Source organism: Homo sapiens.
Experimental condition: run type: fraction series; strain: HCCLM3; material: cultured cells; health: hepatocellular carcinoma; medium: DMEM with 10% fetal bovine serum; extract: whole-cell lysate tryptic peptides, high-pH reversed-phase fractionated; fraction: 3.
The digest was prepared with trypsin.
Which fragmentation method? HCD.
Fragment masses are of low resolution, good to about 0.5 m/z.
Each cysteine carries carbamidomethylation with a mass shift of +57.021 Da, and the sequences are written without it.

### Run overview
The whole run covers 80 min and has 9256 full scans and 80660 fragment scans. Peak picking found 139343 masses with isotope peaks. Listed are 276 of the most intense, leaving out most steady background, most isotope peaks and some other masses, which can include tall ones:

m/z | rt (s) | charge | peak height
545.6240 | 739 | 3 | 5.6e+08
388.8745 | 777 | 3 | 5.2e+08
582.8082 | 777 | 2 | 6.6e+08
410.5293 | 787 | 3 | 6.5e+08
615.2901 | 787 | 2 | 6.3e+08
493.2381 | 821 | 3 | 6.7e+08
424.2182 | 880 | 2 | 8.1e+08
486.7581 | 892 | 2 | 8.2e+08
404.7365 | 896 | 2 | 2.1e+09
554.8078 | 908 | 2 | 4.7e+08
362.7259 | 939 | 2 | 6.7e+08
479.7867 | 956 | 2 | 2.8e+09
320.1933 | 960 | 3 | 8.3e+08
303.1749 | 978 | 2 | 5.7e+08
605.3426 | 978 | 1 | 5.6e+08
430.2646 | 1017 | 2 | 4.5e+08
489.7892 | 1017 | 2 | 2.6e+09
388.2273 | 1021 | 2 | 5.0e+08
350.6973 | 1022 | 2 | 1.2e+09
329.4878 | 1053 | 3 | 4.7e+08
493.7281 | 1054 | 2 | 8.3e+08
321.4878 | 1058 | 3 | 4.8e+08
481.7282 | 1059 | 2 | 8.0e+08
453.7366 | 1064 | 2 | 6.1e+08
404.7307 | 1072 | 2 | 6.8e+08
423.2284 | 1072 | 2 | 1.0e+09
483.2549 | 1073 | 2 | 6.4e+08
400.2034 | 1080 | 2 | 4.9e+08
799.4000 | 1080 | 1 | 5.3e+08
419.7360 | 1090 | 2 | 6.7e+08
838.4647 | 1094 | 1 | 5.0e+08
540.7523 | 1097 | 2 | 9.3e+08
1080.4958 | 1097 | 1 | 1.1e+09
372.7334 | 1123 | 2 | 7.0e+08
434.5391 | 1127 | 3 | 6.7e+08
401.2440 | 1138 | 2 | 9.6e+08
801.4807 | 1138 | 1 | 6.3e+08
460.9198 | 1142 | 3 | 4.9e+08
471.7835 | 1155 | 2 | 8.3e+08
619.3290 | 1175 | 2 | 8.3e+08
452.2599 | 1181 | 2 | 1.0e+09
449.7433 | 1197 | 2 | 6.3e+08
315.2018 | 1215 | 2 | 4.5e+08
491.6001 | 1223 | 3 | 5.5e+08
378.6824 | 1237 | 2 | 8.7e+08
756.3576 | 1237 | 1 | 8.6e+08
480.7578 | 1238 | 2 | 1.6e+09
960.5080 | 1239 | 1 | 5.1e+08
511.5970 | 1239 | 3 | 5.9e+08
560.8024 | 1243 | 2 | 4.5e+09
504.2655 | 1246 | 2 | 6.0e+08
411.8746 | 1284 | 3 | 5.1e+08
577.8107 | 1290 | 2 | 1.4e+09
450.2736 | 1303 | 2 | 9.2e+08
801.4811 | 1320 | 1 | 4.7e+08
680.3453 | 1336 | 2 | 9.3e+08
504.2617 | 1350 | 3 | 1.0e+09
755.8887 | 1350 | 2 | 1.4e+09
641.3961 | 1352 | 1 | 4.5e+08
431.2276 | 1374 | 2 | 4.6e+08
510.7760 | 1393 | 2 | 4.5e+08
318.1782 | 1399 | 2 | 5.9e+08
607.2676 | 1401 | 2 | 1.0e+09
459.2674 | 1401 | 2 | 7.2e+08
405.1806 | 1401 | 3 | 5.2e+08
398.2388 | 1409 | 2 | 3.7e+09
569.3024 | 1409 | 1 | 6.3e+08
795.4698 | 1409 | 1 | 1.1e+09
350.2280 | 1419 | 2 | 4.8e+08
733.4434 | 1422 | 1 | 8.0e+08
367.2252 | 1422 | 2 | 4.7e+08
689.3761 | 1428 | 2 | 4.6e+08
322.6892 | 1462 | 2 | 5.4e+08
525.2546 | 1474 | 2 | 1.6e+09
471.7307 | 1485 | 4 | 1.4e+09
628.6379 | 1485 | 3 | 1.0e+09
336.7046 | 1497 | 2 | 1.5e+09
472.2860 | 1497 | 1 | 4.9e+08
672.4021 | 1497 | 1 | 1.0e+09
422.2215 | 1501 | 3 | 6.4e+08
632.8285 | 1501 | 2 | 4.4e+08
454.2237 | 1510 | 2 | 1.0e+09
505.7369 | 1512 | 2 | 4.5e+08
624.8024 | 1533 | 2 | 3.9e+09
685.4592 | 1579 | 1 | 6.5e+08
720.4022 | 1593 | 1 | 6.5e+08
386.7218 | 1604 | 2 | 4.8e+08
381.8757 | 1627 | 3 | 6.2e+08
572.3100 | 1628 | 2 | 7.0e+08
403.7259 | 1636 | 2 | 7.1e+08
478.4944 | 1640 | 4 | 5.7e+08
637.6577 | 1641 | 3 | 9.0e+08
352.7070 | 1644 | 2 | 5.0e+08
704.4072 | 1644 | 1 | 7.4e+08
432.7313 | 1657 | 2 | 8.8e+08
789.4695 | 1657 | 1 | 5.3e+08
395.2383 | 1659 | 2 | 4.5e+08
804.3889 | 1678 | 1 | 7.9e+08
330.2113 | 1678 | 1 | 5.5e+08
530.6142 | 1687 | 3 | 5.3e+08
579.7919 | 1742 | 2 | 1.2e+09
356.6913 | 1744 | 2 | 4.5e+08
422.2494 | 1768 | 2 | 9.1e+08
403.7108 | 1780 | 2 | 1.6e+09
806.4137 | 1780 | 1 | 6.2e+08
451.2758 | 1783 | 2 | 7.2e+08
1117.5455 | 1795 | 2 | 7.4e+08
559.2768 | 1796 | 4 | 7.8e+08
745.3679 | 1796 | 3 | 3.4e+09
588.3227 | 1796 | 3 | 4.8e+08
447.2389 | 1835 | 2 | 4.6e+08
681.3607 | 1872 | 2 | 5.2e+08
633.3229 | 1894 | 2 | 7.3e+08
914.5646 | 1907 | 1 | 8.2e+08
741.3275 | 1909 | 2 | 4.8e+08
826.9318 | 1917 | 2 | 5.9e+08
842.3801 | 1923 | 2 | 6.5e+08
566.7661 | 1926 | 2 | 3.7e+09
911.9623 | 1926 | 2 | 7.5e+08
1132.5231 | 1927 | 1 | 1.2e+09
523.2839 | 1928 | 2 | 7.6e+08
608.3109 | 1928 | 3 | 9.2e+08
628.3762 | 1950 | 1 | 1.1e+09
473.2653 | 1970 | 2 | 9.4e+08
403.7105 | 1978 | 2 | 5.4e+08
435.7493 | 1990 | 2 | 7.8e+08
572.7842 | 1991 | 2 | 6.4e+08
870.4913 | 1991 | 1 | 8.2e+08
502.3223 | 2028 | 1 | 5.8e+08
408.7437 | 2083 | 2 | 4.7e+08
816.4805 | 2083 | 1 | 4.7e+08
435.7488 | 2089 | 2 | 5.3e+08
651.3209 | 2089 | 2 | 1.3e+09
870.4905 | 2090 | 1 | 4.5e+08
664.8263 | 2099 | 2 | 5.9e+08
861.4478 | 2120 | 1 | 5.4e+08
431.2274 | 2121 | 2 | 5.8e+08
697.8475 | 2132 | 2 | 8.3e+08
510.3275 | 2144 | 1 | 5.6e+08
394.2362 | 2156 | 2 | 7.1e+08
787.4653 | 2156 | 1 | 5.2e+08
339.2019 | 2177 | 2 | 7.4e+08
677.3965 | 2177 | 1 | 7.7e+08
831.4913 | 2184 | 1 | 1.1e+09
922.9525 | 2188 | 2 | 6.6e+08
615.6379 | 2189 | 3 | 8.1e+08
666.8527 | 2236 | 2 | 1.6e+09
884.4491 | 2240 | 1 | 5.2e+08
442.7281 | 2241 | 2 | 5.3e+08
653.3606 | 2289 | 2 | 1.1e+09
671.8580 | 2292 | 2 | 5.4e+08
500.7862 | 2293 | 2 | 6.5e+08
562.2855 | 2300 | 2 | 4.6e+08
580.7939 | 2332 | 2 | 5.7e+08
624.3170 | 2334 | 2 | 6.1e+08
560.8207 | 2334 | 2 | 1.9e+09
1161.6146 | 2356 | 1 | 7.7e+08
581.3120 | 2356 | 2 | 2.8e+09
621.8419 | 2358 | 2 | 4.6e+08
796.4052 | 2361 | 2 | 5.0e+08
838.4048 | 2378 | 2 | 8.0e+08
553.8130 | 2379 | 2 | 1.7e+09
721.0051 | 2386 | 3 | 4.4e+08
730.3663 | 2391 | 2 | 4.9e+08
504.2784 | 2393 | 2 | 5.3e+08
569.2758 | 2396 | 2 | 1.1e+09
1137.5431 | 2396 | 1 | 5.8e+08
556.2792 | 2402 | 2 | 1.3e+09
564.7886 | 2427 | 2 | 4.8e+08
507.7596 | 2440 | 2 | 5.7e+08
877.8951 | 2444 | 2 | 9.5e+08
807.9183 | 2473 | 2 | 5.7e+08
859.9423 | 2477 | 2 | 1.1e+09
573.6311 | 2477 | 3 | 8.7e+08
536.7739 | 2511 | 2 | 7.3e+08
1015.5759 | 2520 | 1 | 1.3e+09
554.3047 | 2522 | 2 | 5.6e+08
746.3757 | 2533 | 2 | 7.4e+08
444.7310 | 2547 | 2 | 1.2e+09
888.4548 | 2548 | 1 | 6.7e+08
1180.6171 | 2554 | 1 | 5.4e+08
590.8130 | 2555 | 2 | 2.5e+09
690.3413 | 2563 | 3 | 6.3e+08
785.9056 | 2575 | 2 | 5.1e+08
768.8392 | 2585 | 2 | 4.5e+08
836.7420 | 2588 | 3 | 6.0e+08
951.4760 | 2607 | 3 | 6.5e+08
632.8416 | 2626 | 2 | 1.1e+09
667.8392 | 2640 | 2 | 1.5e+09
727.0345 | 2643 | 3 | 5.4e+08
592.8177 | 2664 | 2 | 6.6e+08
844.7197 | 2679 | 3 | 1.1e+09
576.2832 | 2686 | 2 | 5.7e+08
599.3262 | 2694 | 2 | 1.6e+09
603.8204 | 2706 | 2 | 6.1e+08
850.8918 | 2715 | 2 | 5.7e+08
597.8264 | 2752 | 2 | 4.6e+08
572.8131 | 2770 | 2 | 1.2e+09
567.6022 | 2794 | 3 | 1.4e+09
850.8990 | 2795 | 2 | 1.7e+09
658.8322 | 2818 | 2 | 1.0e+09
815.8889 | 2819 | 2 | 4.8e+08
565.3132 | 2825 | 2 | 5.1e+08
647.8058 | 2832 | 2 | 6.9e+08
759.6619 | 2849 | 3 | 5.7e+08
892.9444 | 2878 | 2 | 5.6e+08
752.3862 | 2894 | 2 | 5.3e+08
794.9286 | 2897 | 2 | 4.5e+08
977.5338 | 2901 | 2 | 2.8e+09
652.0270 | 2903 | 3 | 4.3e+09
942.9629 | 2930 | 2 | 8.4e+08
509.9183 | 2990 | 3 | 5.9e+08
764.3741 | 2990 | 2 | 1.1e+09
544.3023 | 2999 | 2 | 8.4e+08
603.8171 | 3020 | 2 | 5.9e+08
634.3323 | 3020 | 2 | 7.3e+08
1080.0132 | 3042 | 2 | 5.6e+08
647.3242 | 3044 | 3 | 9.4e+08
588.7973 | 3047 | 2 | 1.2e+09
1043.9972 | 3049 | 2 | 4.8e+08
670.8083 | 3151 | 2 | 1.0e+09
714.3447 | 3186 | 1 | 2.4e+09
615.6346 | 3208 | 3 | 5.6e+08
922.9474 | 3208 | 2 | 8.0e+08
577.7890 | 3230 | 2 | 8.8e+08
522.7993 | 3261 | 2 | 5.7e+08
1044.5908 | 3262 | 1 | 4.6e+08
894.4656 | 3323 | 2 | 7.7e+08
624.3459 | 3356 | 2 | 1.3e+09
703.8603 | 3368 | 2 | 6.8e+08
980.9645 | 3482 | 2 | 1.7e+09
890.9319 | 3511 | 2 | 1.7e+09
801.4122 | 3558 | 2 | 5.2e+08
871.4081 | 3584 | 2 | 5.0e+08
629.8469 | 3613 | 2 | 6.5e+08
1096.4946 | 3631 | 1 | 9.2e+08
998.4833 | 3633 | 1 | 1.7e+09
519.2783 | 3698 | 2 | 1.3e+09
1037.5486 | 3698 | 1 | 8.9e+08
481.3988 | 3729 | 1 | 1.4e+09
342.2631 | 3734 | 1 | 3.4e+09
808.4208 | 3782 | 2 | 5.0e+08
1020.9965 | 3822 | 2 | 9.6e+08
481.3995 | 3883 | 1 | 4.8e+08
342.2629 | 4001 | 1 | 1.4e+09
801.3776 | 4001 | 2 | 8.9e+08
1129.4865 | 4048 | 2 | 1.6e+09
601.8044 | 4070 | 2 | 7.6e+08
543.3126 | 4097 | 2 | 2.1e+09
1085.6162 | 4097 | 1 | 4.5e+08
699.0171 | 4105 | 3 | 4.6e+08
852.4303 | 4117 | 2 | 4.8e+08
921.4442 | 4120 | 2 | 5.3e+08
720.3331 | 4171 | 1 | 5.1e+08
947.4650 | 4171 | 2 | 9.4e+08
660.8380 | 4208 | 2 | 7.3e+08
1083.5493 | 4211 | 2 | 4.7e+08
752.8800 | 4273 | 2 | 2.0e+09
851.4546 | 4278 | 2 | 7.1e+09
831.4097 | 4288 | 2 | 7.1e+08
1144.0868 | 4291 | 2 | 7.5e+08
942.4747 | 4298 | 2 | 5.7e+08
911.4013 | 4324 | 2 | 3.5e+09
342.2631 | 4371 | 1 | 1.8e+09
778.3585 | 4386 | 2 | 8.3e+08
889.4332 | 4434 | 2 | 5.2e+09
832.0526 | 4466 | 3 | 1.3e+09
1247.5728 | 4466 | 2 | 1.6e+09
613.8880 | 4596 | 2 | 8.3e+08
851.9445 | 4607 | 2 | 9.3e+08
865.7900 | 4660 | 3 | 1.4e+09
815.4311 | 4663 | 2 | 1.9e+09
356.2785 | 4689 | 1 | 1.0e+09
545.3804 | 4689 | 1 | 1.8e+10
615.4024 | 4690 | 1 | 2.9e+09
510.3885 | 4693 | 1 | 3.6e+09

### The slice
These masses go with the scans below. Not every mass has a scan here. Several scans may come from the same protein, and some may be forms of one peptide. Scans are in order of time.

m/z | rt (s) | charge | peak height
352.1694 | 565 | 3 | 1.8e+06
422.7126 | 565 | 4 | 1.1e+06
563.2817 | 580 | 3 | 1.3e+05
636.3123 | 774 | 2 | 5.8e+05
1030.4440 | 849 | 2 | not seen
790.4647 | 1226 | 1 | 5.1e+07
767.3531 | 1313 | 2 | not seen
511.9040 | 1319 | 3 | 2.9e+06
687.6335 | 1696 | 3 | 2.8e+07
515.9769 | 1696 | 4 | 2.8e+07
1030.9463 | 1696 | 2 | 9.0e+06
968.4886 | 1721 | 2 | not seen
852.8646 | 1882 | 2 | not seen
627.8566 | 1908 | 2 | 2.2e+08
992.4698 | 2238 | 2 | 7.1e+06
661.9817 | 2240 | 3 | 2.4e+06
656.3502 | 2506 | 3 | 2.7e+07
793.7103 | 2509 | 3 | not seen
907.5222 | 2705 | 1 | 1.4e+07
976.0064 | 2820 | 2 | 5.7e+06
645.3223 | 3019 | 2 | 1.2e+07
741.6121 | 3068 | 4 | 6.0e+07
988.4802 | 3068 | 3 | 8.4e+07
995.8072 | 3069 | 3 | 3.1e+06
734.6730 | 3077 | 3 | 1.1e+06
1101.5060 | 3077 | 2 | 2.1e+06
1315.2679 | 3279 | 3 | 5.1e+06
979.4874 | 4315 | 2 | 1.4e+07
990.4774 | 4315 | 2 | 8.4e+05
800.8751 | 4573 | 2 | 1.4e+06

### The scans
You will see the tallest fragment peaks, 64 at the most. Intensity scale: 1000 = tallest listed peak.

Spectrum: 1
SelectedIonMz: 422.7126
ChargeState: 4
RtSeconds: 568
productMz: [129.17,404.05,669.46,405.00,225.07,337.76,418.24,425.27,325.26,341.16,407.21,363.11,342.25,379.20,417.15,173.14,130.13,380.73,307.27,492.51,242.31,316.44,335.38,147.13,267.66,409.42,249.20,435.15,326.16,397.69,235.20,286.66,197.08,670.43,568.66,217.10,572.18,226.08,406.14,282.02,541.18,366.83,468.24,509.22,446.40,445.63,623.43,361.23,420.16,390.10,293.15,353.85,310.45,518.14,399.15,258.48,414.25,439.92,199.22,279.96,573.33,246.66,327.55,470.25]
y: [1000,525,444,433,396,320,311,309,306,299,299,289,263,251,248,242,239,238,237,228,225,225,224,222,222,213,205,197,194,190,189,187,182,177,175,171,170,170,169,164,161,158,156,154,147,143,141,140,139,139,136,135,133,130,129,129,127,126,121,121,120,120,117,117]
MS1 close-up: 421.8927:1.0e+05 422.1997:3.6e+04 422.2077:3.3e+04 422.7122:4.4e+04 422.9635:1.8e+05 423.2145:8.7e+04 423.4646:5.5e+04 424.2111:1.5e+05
Fragment annotation: y1-H2O 129.17, y1 147.13, b2 225.07, y2 307.27, b6++ 325.26, b4-H2O 407.21, b4 425.27, y3 435.15, b8++ 446.40, y4 572.18, y5 669.46, y5 iso1 670.43
Call: HSISHSELKPHQCK
Conf.: near certain
Protein: Zinc finger protein 524 (ZNF524, Q96C55)

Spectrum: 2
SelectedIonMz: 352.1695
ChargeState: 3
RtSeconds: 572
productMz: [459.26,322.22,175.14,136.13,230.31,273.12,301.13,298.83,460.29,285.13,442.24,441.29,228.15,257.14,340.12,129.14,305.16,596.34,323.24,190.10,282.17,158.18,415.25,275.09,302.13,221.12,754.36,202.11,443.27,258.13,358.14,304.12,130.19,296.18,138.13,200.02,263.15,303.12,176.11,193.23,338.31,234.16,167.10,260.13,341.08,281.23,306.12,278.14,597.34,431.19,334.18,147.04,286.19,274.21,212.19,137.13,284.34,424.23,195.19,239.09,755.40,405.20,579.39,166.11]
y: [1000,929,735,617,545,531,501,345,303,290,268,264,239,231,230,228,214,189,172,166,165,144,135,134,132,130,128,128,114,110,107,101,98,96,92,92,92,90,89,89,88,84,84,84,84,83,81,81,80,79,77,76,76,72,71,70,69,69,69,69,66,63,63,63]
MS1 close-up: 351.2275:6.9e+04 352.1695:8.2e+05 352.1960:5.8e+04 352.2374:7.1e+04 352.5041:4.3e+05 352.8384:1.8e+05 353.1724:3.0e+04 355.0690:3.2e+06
Fragment annotation: imm Y 136.13, y1 175.14, b4++ 230.31, a2 273.12, y4++ or b5++ 298.83, b2 301.13, y2-NH3 305.16, y2 322.22, b3-H2O 340.12, b3 358.14, y3-NH3 442.24, y3 or b4 459.26, y4 or b5 596.34, y6 754.36, y6 iso1 755.40
Call: HYGTHHFR
Conf.: near certain
Protein: Transducin beta-like protein 3 (TBL3, Q12788)

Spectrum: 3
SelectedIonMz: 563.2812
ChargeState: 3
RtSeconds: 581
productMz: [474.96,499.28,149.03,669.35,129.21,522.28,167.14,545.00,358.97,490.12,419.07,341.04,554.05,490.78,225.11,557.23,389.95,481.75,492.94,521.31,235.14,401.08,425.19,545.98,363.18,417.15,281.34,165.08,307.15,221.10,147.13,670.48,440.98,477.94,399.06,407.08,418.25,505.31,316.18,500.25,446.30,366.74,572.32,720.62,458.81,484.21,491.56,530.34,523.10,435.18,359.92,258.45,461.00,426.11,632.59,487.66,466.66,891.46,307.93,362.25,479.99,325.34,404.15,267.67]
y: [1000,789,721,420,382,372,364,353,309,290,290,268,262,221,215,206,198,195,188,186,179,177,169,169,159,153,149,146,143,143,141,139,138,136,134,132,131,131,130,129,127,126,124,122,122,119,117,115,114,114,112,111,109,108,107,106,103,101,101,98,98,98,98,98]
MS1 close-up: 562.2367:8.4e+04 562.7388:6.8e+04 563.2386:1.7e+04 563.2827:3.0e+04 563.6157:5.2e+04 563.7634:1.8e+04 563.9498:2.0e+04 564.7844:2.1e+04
Same neutral mass as scan 1, at another charge and at about the same time. The peaks in common include that scan's b4, b6++, b8++, y1, y2, y3, y4 and y5.
Fragment annotation: y1-H2O 129.21, y1 147.13, b2 225.11, y2 307.15, b6++ 325.34, b7++ 389.95, b4 425.19, y3 435.18, b8++ 446.30, y4 572.32, y10++ 632.59, y5 669.35, y5 iso1 670.48, b8 891.46
Call: HSISHSELKPHQCK
Conf.: near certain
Protein: Zinc finger protein 524 (ZNF524, Q96C55)

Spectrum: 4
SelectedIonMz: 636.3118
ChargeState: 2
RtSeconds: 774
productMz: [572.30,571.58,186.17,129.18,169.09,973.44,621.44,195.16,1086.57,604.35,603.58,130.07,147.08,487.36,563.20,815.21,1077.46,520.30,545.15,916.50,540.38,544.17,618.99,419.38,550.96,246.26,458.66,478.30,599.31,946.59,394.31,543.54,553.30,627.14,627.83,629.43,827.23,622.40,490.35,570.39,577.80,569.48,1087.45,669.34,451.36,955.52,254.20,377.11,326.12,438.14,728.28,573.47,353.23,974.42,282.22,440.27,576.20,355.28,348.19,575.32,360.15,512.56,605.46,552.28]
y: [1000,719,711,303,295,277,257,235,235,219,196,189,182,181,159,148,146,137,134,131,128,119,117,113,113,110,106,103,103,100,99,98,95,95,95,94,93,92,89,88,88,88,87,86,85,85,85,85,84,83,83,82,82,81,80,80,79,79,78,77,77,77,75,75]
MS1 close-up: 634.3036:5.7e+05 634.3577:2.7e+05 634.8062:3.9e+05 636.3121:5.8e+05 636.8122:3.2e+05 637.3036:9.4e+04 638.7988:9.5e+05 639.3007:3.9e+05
Fragment annotation: y1-H2O 129.18, y1 147.08, b2-NH3 169.09, b2 186.17, y2 246.26, b3-NH3 282.22, y3 360.15, b5-NH3 440.27, y9++ 487.36, y4 520.30, y5-NH3 604.35, y5-NH3 iso1 605.46, y5 621.44, y5 iso1 622.40, y8 916.50, y9-H2O 955.52, y9 973.44, y9 iso1 974.42, y10 1086.57, y10 iso1 1087.45
Call: GQLGTGHTCNVK
Conf.: near certain
Protein: Probable E3 ubiquitin-protein ligase HERC3 (HERC3, Q15034)

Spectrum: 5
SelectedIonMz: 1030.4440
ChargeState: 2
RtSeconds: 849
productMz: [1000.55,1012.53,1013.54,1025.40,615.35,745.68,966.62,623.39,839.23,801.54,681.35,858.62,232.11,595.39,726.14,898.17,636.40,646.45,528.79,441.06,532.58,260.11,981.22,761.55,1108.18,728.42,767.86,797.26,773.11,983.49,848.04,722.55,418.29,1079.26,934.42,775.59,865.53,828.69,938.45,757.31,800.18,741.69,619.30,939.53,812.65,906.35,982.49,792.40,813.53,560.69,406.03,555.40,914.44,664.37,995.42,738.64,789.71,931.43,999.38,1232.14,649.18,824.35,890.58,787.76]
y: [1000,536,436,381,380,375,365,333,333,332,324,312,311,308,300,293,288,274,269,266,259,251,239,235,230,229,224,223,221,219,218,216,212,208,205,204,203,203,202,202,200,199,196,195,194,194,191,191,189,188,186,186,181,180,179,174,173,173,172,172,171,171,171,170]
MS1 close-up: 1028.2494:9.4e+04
Fragment annotation: a2 232.11, b2 260.11, b4-H2O 441.06, y5 681.35, b8 797.26, y15++ 801.54, y7 839.23, y16++ 865.53, b9 898.17, y8 938.45, y9 1025.40
Call: CVAQGSGHTHSVGTVCCSR
Conf.: near certain
Protein: Transducin beta-like protein 3 (TBL3, Q12788)

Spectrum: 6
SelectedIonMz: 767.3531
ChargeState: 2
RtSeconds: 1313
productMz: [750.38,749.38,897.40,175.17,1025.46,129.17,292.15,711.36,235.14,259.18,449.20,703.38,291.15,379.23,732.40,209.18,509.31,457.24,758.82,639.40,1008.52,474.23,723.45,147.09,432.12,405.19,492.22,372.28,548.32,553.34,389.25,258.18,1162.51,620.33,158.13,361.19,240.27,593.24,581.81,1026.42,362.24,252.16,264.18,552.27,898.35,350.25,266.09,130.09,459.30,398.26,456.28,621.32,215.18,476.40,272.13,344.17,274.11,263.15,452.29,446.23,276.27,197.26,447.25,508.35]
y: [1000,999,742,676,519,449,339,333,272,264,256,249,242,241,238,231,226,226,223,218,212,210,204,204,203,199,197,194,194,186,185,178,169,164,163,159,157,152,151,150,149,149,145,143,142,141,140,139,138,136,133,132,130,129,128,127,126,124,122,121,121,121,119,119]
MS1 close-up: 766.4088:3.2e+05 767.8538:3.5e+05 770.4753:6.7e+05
Fragment annotation: y1-NH3 158.13, y1 175.17, b2 258.18, y2-NH3 272.13, a3 344.17, b3 372.28, y3 449.20, b4-NH3 492.22, b4 509.31, y4 548.32, y8++ 581.81, b5-NH3 620.33, y10++ 703.38, y5 711.36, y6 897.40, y6 iso1 898.35, y7 1025.46, y7 iso1 1026.42, y8 1162.51
Call: KENHQWYVCNR
Conf.: near certain
Protein: Protein-L-histidine N-pros-methyltransferase (METTL9, Q9H1A3)

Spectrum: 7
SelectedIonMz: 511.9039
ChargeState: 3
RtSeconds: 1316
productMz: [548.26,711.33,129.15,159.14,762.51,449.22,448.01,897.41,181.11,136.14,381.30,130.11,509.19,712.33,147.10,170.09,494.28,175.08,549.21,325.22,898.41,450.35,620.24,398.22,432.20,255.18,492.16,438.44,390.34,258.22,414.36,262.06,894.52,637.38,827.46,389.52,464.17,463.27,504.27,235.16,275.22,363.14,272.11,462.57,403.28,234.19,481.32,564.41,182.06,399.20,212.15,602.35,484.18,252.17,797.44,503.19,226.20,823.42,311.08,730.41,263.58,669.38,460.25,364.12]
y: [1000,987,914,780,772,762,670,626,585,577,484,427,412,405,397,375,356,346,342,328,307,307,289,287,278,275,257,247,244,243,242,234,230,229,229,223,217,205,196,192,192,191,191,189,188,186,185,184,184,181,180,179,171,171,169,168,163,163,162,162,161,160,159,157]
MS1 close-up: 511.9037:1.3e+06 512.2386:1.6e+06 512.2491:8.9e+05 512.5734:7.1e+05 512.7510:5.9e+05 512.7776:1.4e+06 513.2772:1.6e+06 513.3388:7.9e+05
Same neutral mass as scan 6, at another charge and at about the same time. The peaks in common include scan 6's b2, b4, y1, y3, y4, y5 and y6.
Fragment annotation: imm Y 136.14, imm W 159.14, y1 175.08, b4++ 255.18, b2 258.22, y2-NH3 272.11, b6-H2O++ 403.28, y3-NH3 432.20, y3 449.22, y3 iso1 450.35, b4 509.19, y4 548.26, y4 iso1 549.21, b5 637.38, y5 711.33, y5 iso1 712.33, b6 823.42, y6 897.41, y6 iso1 898.41
Call: KENHQWYVCNR
Conf.: near certain
Protein: Protein-L-histidine N-pros-methyltransferase (METTL9, Q9H1A3)

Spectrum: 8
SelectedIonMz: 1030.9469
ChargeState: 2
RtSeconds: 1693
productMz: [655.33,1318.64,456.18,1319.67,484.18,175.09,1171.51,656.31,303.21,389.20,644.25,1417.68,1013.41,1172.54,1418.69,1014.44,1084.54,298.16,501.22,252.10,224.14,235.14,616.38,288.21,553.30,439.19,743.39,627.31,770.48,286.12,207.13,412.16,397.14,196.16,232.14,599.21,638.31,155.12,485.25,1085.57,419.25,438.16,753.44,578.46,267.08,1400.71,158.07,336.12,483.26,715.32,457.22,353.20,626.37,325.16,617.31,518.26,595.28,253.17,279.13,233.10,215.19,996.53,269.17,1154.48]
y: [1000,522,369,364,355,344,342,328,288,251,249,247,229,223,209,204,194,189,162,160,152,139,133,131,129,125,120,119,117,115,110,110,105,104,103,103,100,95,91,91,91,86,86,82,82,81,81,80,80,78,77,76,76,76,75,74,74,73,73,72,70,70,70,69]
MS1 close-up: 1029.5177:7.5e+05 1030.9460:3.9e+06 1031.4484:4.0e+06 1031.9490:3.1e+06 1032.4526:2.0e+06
Fragment annotation: y1-NH3 158.07, y1 175.09, b2-H2O 215.19, b2 233.10, y2 288.21, y3 389.20, a4 456.18, b4 484.18, b4 iso1 485.25, y4-NH3 501.22, y4 518.26, b5-H2O 626.37, b5-NH3 627.31, y5-NH3 638.31, b5 644.25, y5 655.33, y5 iso1 656.31, a6 715.32, b6 743.39, y6-NH3 753.44, y6 770.48, y8-NH3 996.53, y8 1013.41, y9 1084.54, y9 iso1 1085.57, y10-NH3 1154.48, y10 1171.51, y10 iso1 1172.54, y11 1318.64, y11 iso1 1319.67, y12-NH3 1400.71, y12 1417.68, y12 iso1 1418.69
Call: MTNHCVFSANEDHETIR
Conf.: near certain
Protein: eIF5-mimic protein 1 (BZW2, Q9Y6E2)

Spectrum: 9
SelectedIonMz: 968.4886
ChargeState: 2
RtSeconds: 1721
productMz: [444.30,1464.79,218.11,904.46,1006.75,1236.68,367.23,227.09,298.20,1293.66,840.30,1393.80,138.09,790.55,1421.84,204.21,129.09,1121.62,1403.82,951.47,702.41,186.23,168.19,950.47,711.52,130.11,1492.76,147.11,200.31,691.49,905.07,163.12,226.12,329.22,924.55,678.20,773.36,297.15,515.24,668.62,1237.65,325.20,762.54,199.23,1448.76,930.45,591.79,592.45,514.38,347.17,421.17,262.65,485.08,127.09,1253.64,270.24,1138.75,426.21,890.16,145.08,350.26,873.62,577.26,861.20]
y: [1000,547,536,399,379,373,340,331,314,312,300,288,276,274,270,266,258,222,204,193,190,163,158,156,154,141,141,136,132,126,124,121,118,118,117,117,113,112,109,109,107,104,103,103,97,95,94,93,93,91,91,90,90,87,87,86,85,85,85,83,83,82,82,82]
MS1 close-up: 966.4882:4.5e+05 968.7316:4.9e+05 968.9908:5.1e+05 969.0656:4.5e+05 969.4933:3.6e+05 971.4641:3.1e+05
Fragment annotation: y1-H2O 129.09, y1 147.11, y2 218.11, y3-H2O 329.22, y3 347.17, b3-NH3 350.26, b3 367.23, y4-H2O 426.21, y4 444.30, y5 515.24, b5 592.45, b6 691.49, b13++ 711.52, a7 762.54, b7 790.55, b8-H2O 873.62, y9 930.45, b9 1006.75, b10 1121.62, b11 1236.68, b11 iso1 1237.65, b12 1293.66, a13 1393.80, b13-H2O 1403.82, b13 1421.84, a14 1464.79, b14 1492.76
Call: PLRPQVVTDDDGQAPEAK
Conf.: near certain
Protein: Adipocyte plasma membrane-associated protein (APMAP, Q9HDC9)

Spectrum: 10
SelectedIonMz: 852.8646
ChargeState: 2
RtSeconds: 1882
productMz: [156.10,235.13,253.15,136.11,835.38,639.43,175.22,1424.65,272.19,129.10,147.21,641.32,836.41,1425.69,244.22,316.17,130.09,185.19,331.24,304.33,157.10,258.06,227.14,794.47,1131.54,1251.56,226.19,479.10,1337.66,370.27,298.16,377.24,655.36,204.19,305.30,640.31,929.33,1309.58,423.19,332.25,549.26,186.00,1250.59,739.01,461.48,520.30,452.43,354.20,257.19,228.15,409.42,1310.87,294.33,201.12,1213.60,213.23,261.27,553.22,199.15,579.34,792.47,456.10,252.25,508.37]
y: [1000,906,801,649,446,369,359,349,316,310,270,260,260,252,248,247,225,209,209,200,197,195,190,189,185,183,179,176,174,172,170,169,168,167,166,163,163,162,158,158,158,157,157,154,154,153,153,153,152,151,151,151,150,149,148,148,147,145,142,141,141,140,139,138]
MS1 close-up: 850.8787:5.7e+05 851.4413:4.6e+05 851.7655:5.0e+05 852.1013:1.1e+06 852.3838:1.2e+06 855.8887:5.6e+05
Fragment annotation: imm Y 136.11, y1 156.10, y2-H2O 235.13, y2 253.15, b7 794.47, b10 1131.54
Call: GRENYSSYSSFSSPH
Conf.: toss-up
Protein: DBIRD complex subunit ZNF326 (ZNF326, Q5BKZ1), if the peptide is right

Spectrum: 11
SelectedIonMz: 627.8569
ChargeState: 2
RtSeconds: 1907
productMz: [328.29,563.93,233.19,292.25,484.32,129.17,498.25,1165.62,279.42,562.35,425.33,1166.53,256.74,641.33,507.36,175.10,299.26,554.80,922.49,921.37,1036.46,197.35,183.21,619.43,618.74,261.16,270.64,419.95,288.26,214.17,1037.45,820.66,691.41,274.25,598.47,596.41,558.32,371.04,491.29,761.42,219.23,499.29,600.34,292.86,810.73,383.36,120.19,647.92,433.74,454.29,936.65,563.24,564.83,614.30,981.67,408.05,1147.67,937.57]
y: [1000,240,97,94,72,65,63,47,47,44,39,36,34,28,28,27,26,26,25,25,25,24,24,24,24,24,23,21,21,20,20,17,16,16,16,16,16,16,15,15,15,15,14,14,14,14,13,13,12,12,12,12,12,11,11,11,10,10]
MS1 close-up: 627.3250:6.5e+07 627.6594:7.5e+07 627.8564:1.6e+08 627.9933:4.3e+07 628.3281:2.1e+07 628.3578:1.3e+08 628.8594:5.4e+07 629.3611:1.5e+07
Fragment annotation: -
Call: unknown

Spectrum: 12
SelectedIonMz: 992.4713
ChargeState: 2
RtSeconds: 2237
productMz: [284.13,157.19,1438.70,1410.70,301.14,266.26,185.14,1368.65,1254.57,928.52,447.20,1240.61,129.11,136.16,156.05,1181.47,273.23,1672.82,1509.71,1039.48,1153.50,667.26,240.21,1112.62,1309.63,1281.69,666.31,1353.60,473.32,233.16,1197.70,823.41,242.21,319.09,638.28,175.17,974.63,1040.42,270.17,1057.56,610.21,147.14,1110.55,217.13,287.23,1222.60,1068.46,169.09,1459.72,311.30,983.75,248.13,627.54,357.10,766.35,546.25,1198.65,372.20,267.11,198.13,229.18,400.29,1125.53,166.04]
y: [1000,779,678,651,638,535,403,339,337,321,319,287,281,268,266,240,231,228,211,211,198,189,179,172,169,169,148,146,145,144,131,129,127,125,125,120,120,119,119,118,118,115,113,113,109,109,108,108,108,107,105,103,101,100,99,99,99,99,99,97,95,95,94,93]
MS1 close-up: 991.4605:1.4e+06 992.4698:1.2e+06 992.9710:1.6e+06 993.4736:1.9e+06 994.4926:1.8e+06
Fragment annotation: y1-H2O 129.11, imm Y 136.16, y1 147.14, a2 157.19, b2 185.14, b3 242.21, y2-H2O 266.26, y2 284.13, a4 301.14, a5 372.20, b5 400.29, y3 447.20, y4 546.25, a7 or y10++ 610.21, b7 638.28, a8 667.26, b9 766.35, parent-H2O++ 983.75, b12 1068.46, a13 1153.50, b13 1181.47, b14 1309.63, b15 1438.70, a16 1509.71
Call: AIGSASEGAQSSLQEVYHK and a sodium ion in place of a proton (+21.982 Da), position not fixed by the fragments
Conf.: very likely
Protein: Proteasome subunit alpha type-5 (PSMA5, P28066)

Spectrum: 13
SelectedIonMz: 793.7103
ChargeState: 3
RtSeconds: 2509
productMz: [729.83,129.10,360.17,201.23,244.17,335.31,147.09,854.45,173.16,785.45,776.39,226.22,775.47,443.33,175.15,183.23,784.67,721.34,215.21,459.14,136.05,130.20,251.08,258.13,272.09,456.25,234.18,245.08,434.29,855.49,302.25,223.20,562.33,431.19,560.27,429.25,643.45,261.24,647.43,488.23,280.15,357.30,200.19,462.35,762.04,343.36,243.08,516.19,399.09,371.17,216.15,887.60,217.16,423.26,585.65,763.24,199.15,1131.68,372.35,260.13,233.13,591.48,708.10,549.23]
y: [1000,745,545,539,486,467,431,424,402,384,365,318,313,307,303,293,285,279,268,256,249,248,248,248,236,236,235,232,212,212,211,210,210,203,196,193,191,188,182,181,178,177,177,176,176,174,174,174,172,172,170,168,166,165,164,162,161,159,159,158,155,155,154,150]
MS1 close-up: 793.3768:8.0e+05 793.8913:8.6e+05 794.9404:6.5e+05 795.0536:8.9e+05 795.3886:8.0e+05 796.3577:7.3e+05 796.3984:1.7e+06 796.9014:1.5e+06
Fragment annotation: imm Y 136.05, y1 175.15, b2 258.13, y2 335.31, b7++ or a3 343.36, b3 371.17, b9++ 429.25, y3-NH3 431.19, y4-NH3 560.27, b16++ 721.34, y14++ 762.04
Call: EKLSGLGGDPGADATAAYQELCR
Conf.: toss-up
Protein: Receptor-type tyrosine-protein phosphatase N2 (PTPRN2, Q92932), if the peptide is right

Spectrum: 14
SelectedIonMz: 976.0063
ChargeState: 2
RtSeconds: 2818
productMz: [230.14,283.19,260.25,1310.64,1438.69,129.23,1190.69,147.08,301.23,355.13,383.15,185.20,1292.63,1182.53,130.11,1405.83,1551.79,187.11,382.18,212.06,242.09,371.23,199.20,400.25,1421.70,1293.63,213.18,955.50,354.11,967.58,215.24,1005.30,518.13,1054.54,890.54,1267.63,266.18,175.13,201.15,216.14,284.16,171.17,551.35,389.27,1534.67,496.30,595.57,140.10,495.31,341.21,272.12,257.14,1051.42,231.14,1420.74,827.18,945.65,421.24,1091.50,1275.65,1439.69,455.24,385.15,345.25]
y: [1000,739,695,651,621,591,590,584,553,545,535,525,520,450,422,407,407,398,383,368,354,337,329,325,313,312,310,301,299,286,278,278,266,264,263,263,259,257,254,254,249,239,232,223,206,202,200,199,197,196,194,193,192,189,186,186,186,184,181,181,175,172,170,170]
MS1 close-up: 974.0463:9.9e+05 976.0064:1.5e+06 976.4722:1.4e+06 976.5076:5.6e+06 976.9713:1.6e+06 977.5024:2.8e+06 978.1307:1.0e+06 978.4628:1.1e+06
Fragment annotation: y1 147.08, b2-H2O 212.06, b2 230.14, y2-H2O 242.09, y2 260.25, b3-H2O 283.19, b3 301.23, y3-H2O 371.23, b4-H2O 382.18, b4-NH3 383.15, y3 389.27, b4 400.25, b5-H2O 495.31, b5-NH3 496.30, y8 955.50, y9 1054.54, y10 1182.53, y11 1310.64, y12-H2O 1420.74, y12 1438.69, y12 iso1 1439.69, y13 1551.79
Call: QTAVLQQQVTVNTEELK + a sodium ion in place of a proton (+21.982 Da) (site open)
Conf.: very likely
Protein: Keratin, type I cytoskeletal 20 (KRT20, P35900) (or a close relative)

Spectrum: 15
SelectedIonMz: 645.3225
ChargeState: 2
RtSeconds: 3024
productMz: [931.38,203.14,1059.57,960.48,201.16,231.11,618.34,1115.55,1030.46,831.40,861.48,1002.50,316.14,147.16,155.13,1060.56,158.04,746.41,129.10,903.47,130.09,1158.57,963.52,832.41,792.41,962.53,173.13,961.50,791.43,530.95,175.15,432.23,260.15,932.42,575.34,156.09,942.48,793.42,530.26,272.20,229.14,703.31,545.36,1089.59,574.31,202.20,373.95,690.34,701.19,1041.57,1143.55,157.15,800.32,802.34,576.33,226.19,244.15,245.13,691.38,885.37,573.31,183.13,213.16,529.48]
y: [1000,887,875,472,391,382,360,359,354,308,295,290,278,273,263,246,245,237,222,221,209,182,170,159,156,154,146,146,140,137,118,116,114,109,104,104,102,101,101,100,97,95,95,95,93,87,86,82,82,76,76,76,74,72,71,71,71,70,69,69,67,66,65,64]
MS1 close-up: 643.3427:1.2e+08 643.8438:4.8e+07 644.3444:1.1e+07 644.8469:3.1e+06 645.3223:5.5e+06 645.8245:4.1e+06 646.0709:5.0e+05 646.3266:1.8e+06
Fragment annotation: y1-H2O 129.10, y1 147.16, a2 203.14, b2-H2O 213.16, b2 231.11, y2 260.15, y9++ 530.26, y7 831.40, y7 iso1 832.41, b8 931.38, b8 iso1 932.42, y8-H2O 942.48, y8 960.48, y8 iso1 961.50, a9 1002.50, b9 1030.46, y9-H2O 1041.57, y9 1059.57, y9 iso1 1060.56, b10 1143.55, y10 1158.57
Call: MVVESAYEVIK plus a sodium ion in place of a proton (+21.982 Da), site not determined
Conf.: very likely
Protein: L-lactate dehydrogenase B chain (LDHB, P07195)

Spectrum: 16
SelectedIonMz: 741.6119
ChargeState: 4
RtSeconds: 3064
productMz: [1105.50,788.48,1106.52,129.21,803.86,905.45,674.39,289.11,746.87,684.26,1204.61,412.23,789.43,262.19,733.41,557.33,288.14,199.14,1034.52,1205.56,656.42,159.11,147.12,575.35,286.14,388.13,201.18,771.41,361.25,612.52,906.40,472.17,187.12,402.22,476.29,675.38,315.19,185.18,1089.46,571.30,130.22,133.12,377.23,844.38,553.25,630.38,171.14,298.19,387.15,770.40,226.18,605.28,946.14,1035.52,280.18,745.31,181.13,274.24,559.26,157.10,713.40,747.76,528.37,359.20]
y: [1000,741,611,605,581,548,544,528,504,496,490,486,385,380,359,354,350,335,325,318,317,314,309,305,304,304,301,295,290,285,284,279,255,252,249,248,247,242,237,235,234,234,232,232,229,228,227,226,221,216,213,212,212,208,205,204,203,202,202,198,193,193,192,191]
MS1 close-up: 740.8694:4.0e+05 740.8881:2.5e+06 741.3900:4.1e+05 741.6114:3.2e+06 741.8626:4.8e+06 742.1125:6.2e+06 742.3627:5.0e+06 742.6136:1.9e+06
Fragment annotation: y1-H2O 129.21, y1 147.12, y3++ 181.13, y2 262.19, b5++ 288.14, b3-H2O 359.20, y3 361.25, b3 377.23, y4 476.29, y10++ 553.25, b5-H2O 557.33, b5 575.35, y5 605.28, b12++ 630.38, b6-H2O 656.42, b6 674.39, b6 iso1 675.38, y6 733.41, y13++ 746.87, b7-H2O 770.40, b7-NH3 771.41, b7 788.48, b7 iso1 789.43, y14++ 803.86, y8 905.45, y8 iso1 906.40, y17++ or y26+++ 946.14, y9 1034.52, y9 iso1 1035.52, y10 1105.50, y10 iso1 1106.52, y11 1204.61, y11 iso1 1205.56
Call: KTFPTVNPSTGEVICQVAEGDKEDVDK
Conf.: near certain
Protein: Aldehyde dehydrogenase, mitochondrial (ALDH2, P05091)

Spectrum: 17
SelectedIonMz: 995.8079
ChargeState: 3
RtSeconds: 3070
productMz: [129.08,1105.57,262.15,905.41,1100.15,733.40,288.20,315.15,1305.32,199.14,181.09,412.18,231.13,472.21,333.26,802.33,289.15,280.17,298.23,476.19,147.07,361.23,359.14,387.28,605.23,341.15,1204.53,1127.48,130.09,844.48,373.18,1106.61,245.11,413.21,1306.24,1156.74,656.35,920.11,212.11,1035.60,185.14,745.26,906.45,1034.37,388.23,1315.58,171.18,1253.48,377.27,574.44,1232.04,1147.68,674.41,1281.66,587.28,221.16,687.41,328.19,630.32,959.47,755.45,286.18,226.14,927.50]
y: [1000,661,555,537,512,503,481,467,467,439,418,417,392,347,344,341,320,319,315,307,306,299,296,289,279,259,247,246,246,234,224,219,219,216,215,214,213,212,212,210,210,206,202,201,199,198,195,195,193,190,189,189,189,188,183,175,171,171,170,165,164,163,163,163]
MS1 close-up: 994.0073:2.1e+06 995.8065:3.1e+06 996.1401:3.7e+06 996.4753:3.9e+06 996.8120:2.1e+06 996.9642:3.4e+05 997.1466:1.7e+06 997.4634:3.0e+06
Compared with scan 16, the neutral mass is about 21.98 Da heavier. Recurring here: scan 16's y3++, y4, y5, y6, y8, y9, y10 and y11.
Fragment annotation: y1-H2O 129.08, y1 147.07, y3++ 181.09, b2-H2O 212.11, y2-NH3 245.11, y2 262.15, b5++ 288.20, b3-H2O 359.14, y3 361.23, b3 377.27, y4 476.19, y5-H2O 587.28, y5 605.23, b6-H2O 656.35, b6 674.41, y6 733.40, y8 905.41, y8 iso1 906.45, y9 1034.37, y10 1105.57, y10 iso1 1106.61, b21++ 1127.48, y21-H2O++ 1147.68, y21++ 1156.74, y11 1204.53, b12 1281.66, y24++ 1305.32, y12-NH3 1315.58
Call: KTFPTVNPSTGEVICQVAEGDKEDVDK and a sodium ion in place of a proton (+21.982 Da), position not fixed by the fragments
Conf.: very likely
Protein: Aldehyde dehydrogenase, mitochondrial (ALDH2, P05091)

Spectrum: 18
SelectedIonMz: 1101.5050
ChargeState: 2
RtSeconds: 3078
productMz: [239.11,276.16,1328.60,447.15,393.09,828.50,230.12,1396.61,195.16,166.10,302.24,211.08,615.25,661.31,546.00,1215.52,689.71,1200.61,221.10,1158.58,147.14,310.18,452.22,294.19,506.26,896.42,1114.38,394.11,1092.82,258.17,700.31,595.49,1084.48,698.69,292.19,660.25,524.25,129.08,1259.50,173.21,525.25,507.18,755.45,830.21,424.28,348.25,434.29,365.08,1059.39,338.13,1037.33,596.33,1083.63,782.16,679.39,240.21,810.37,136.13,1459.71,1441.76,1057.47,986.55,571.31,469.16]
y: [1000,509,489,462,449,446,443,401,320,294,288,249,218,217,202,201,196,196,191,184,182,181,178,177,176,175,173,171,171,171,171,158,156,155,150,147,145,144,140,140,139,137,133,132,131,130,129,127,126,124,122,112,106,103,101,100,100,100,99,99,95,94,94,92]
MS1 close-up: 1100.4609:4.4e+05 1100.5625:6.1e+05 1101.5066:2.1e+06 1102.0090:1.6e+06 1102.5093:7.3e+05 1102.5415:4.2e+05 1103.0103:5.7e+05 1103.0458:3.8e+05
Fragment annotation: y1-H2O 129.08, imm Y 136.13, y1 147.14, a2 211.08, b2-H2O 221.10, b2 239.11, y2-H2O 258.17, y2 276.16, a3 310.18, b3 338.13, a4 424.28, b4-H2O 434.29, y4 447.15, b4 452.22, b5 615.25, b15++ 755.45, y10 1057.47, y11 1114.38, y12 1215.52, b13 1259.50, y13 1328.60, b14 1396.61
Call: HTVNYGSDLTGGGDLFVGNEK with a sodium ion in place of a proton (+21.982 Da); the site is not settled
Conf.: very likely
Protein: Keratin, type I cytoskeletal 20 (KRT20, P35900) (or a close relative)

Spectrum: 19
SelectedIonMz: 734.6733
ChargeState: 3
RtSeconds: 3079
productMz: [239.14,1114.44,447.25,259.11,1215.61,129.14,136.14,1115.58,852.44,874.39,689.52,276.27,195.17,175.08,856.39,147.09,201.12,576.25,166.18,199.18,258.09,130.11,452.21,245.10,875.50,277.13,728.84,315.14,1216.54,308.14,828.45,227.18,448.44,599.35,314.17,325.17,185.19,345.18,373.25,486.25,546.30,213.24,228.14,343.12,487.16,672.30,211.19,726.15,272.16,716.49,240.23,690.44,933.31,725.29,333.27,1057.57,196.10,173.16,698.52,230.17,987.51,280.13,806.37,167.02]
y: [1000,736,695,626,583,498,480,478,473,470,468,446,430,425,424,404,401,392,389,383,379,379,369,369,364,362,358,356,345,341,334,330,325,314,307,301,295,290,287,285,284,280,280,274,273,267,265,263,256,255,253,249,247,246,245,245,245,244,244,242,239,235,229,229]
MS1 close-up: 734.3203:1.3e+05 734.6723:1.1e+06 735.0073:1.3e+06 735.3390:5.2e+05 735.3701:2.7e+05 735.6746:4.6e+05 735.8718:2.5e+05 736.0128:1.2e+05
The same neutral mass as scan 18, in a different charge state and at about the same time. Recurring here: scan 18's b2, b4, y1, y2, y4, y10, y11 and y12.
Fragment annotation: y1-H2O 129.14, imm Y 136.14, y1 147.09, a2 211.19, b2 239.14, y2 276.27, b5++ 308.14, y3-NH3 373.25, y4 447.25, b4 452.21, y5 546.30, b6 672.30, parent-H2O+++ 728.84, y7 806.37, b8-H2O 856.39, b8 874.39, y18++ 933.31, b9 987.51, y10 1057.57, y11 1114.44, y11 iso1 1115.58, y12 1215.61, y12 iso1 1216.54
Call: HTVNYGSDLTGGGDLFVGNEK, carrying a sodium ion in place of a proton (+21.982 Da) at an undetermined site
Conf.: very likely
Protein: Keratin, type I cytoskeletal 20 (KRT20, P35900) (or a close relative)

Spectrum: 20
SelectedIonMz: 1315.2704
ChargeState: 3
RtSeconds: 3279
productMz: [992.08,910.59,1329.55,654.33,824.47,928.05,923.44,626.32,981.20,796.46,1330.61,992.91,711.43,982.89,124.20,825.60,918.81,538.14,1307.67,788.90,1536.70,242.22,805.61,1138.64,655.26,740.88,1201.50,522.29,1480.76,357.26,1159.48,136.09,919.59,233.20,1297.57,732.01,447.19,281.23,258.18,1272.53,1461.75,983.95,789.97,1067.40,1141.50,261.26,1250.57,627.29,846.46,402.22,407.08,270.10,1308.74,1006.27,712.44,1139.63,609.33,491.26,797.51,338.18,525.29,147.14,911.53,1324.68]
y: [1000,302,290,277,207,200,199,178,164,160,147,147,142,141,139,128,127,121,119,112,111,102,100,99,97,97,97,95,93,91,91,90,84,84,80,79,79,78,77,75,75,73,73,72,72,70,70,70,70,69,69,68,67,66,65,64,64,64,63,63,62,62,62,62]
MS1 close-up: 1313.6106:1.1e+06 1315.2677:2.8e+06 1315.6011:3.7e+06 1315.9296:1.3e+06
Fragment annotation: -
Call: not identified

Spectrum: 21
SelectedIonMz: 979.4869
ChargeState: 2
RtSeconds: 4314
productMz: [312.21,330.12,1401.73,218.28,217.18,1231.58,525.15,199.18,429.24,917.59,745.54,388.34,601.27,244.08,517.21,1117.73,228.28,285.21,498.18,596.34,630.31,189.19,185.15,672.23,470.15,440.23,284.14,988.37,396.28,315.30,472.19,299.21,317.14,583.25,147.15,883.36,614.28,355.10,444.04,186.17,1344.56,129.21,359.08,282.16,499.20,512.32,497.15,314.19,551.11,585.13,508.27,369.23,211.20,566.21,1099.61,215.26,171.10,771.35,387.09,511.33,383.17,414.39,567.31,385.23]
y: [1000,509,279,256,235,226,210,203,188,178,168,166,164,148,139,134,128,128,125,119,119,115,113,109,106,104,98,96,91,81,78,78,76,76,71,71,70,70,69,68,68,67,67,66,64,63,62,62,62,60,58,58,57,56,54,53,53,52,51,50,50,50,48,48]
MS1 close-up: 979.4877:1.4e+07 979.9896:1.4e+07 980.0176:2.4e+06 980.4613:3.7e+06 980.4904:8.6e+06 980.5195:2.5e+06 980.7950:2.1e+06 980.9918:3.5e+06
Fragment annotation: y1-H2O 129.21, y1 147.15, a2 189.19, b2-H2O 199.18, b2 217.18, y2 218.28, y3-H2O 299.21, b3-H2O 312.21, y3 317.14, b3 330.12, y4 388.34, b4 429.24, y5 517.21, b6-H2O 596.34, b6 614.28, y6 630.31, y7 745.54, y9 917.59, y10 988.37, y11-H2O 1099.61, y11 1117.73, y12 1231.58, y13 1344.56, y14 1401.73
Call: DTLVQGLNEAGDDLEAVAK
Conf.: near certain
Protein: eIF5-mimic protein 1 (BZW2, Q9Y6E2)

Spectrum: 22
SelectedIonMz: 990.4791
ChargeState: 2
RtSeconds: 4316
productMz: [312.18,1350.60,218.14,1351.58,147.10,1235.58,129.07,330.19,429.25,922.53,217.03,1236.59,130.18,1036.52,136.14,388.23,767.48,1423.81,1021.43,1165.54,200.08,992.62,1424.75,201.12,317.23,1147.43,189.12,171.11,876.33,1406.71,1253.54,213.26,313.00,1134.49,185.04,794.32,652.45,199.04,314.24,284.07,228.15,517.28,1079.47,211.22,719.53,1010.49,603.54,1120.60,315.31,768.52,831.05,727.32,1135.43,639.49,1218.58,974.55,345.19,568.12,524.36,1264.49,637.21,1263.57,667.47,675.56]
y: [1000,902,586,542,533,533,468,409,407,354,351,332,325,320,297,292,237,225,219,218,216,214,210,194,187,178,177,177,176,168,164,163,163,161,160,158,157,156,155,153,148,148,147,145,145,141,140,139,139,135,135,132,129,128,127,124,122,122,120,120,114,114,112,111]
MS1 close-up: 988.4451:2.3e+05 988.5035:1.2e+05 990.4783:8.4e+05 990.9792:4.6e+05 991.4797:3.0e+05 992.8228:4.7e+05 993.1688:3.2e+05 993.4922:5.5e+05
Against scan 21, this peptide measures about 21.98 Da heavier. Shared peaks include that scan's b2, b3, b4, y1, y2, y3, y4 and y5. Shifted by that mass: scan 21's y12 to 1253.54, y14 to 1423.81.
Fragment annotation: y1-H2O 129.07, y1 147.10, a2 189.12, b2-H2O 199.04, y2-H2O or b2-NH3 200.08, b2 217.03, y2 218.14, b3-H2O 312.18, y3 317.23, b3 330.19, y4 388.23, b4 429.25, y5 517.28, b7 727.32, b9-H2O 974.55, b9 992.62, b11 1120.60, b12-NH3 1218.58, b12 1235.58, b12 iso1 1236.59, y12 1253.54, b13 1350.60, b13 iso1 1351.58, y14 1423.81, y14 iso1 1424.75
Call: DTLVQGLNEAGDDLEAVAK and a sodium ion in place of a proton (+21.982 Da), position not fixed by the fragments
Conf.: very likely
Protein: eIF5-mimic protein 1 (BZW2, Q9Y6E2)

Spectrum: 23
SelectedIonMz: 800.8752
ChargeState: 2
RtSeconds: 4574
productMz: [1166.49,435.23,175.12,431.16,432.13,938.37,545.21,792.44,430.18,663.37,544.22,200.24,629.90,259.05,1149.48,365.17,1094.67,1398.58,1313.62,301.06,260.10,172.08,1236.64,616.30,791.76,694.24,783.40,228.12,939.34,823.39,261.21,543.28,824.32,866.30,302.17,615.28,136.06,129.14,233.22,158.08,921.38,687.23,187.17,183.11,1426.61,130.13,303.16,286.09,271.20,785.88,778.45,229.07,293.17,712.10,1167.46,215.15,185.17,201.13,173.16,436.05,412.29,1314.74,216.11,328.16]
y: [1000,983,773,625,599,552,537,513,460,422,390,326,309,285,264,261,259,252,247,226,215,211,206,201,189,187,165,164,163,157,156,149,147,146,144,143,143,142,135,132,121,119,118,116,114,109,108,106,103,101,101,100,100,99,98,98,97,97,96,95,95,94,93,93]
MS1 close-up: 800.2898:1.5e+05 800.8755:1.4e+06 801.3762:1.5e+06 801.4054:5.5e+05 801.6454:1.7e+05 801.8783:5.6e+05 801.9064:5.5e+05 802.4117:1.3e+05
Fragment annotation: y1-NH3 158.08, y1 175.12, a2 200.24, b2 228.12, y2-NH3 271.20, b3 365.17, y3 435.23, y3 iso1 436.05, y5 663.37, y11++ 687.23, b6 694.24, y6 778.45, parent-H2O++ 791.76, b7 823.39, b8-NH3 921.38, b8 938.37, b8 iso1 939.34, y9 or b10-NH3 1149.48, b10 1166.49, b10 iso1 1167.46, y10 1236.64, b11 1313.62, b11 iso1 1314.74, b12 1426.61
Call: NLDSLEEDLDFLR with a sodium ion in place of a proton (+21.982 Da) (unlocalised)
Conf.: very likely
Protein: Prefoldin subunit 3 (VBP1, P61758)

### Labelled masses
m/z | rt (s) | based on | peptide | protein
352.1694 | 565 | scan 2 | HYGTHHFR | TBL3
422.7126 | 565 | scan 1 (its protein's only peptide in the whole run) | HSISHSELKPHQCK | ZNF524 (rests on one peptide)
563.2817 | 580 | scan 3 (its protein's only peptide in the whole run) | HSISHSELKPHQCK | ZNF524 (rests on one peptide)
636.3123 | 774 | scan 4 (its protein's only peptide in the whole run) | GQLGTGHTCNVK | HERC3 (rests on one peptide)
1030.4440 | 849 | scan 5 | CVAQGSGHTHSVGTVCCSR | TBL3
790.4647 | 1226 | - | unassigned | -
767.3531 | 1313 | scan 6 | KENHQWYVCNR | METTL9
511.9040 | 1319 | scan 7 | KENHQWYVCNR | METTL9
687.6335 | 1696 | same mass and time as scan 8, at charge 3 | MTNHCVFSANEDHETIR | BZW2
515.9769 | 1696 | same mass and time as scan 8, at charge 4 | MTNHCVFSANEDHETIR | BZW2
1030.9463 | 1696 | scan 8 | MTNHCVFSANEDHETIR | BZW2
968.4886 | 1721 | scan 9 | PLRPQVVTDDDGQAPEAK | APMAP
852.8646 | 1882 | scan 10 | GRENYSSYSSFSSPH (only a guess) | ZNF326, if the peptide is right
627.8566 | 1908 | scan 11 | unassigned | -
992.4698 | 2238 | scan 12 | AIGSASEGAQSSLQEVYHK, carrying a sodium ion in place of a proton (+21.982 Da) at an undetermined site | PSMA5
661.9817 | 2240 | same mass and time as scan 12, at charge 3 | AIGSASEGAQSSLQEVYHK, carrying a sodium ion in place of a proton (+21.982 Da) at an undetermined site | PSMA5
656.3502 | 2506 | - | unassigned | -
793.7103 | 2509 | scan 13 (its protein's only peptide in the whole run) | EKLSGLGGDPGADATAAYQELCR (uncertain) | PTPRN2, if the peptide is right (rests on one peptide)
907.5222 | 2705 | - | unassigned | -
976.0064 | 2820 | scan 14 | QTAVLQQQVTVNTEELK with a sodium ion in place of a proton (+21.982 Da) (unlocalised) | KRT20 (or a close relative)
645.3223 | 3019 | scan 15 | MVVESAYEVIK + a sodium ion in place of a proton (+21.982 Da) (site open) | LDHB
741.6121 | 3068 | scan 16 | KTFPTVNPSTGEVICQVAEGDKEDVDK | ALDH2
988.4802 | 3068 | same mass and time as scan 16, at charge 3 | KTFPTVNPSTGEVICQVAEGDKEDVDK | ALDH2
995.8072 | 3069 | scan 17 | KTFPTVNPSTGEVICQVAEGDKEDVDK with a sodium ion in place of a proton (+21.982 Da) (unlocalised) | ALDH2
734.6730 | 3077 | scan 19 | HTVNYGSDLTGGGDLFVGNEK, carrying a sodium ion in place of a proton (+21.982 Da) at an undetermined site | KRT20 (or a close relative)
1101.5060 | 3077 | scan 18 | HTVNYGSDLTGGGDLFVGNEK, carrying a sodium ion in place of a proton (+21.982 Da) at an undetermined site | KRT20 (or a close relative)
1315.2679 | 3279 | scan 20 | unassigned | -
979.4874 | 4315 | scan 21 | DTLVQGLNEAGDDLEAVAK | BZW2
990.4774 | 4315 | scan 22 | DTLVQGLNEAGDDLEAVAK + a sodium ion in place of a proton (+21.982 Da) (site open) | BZW2
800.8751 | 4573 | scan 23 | NLDSLEEDLDFLR with a sodium ion in place of a proton (+21.982 Da) (unlocalised) | VBP1

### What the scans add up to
- Scans 2 and 5: 2 peptides of Transducin beta-like protein 3 (TBL3, Q12788). These scans cover residues 141-148 and 413-431 of its 808 residues.
- Scans 8, 21 and 22: 2 peptides of eIF5-mimic protein 1 (BZW2, Q9Y6E2). These scans cover residues 32-50 and 93-109 of its 419 residues.
- Scans 14, 18 and 19: 2 peptides of Keratin, type I cytoskeletal 20 (KRT20, P35900). These scans cover residues 51-71 and 264-280 of its 424 residues.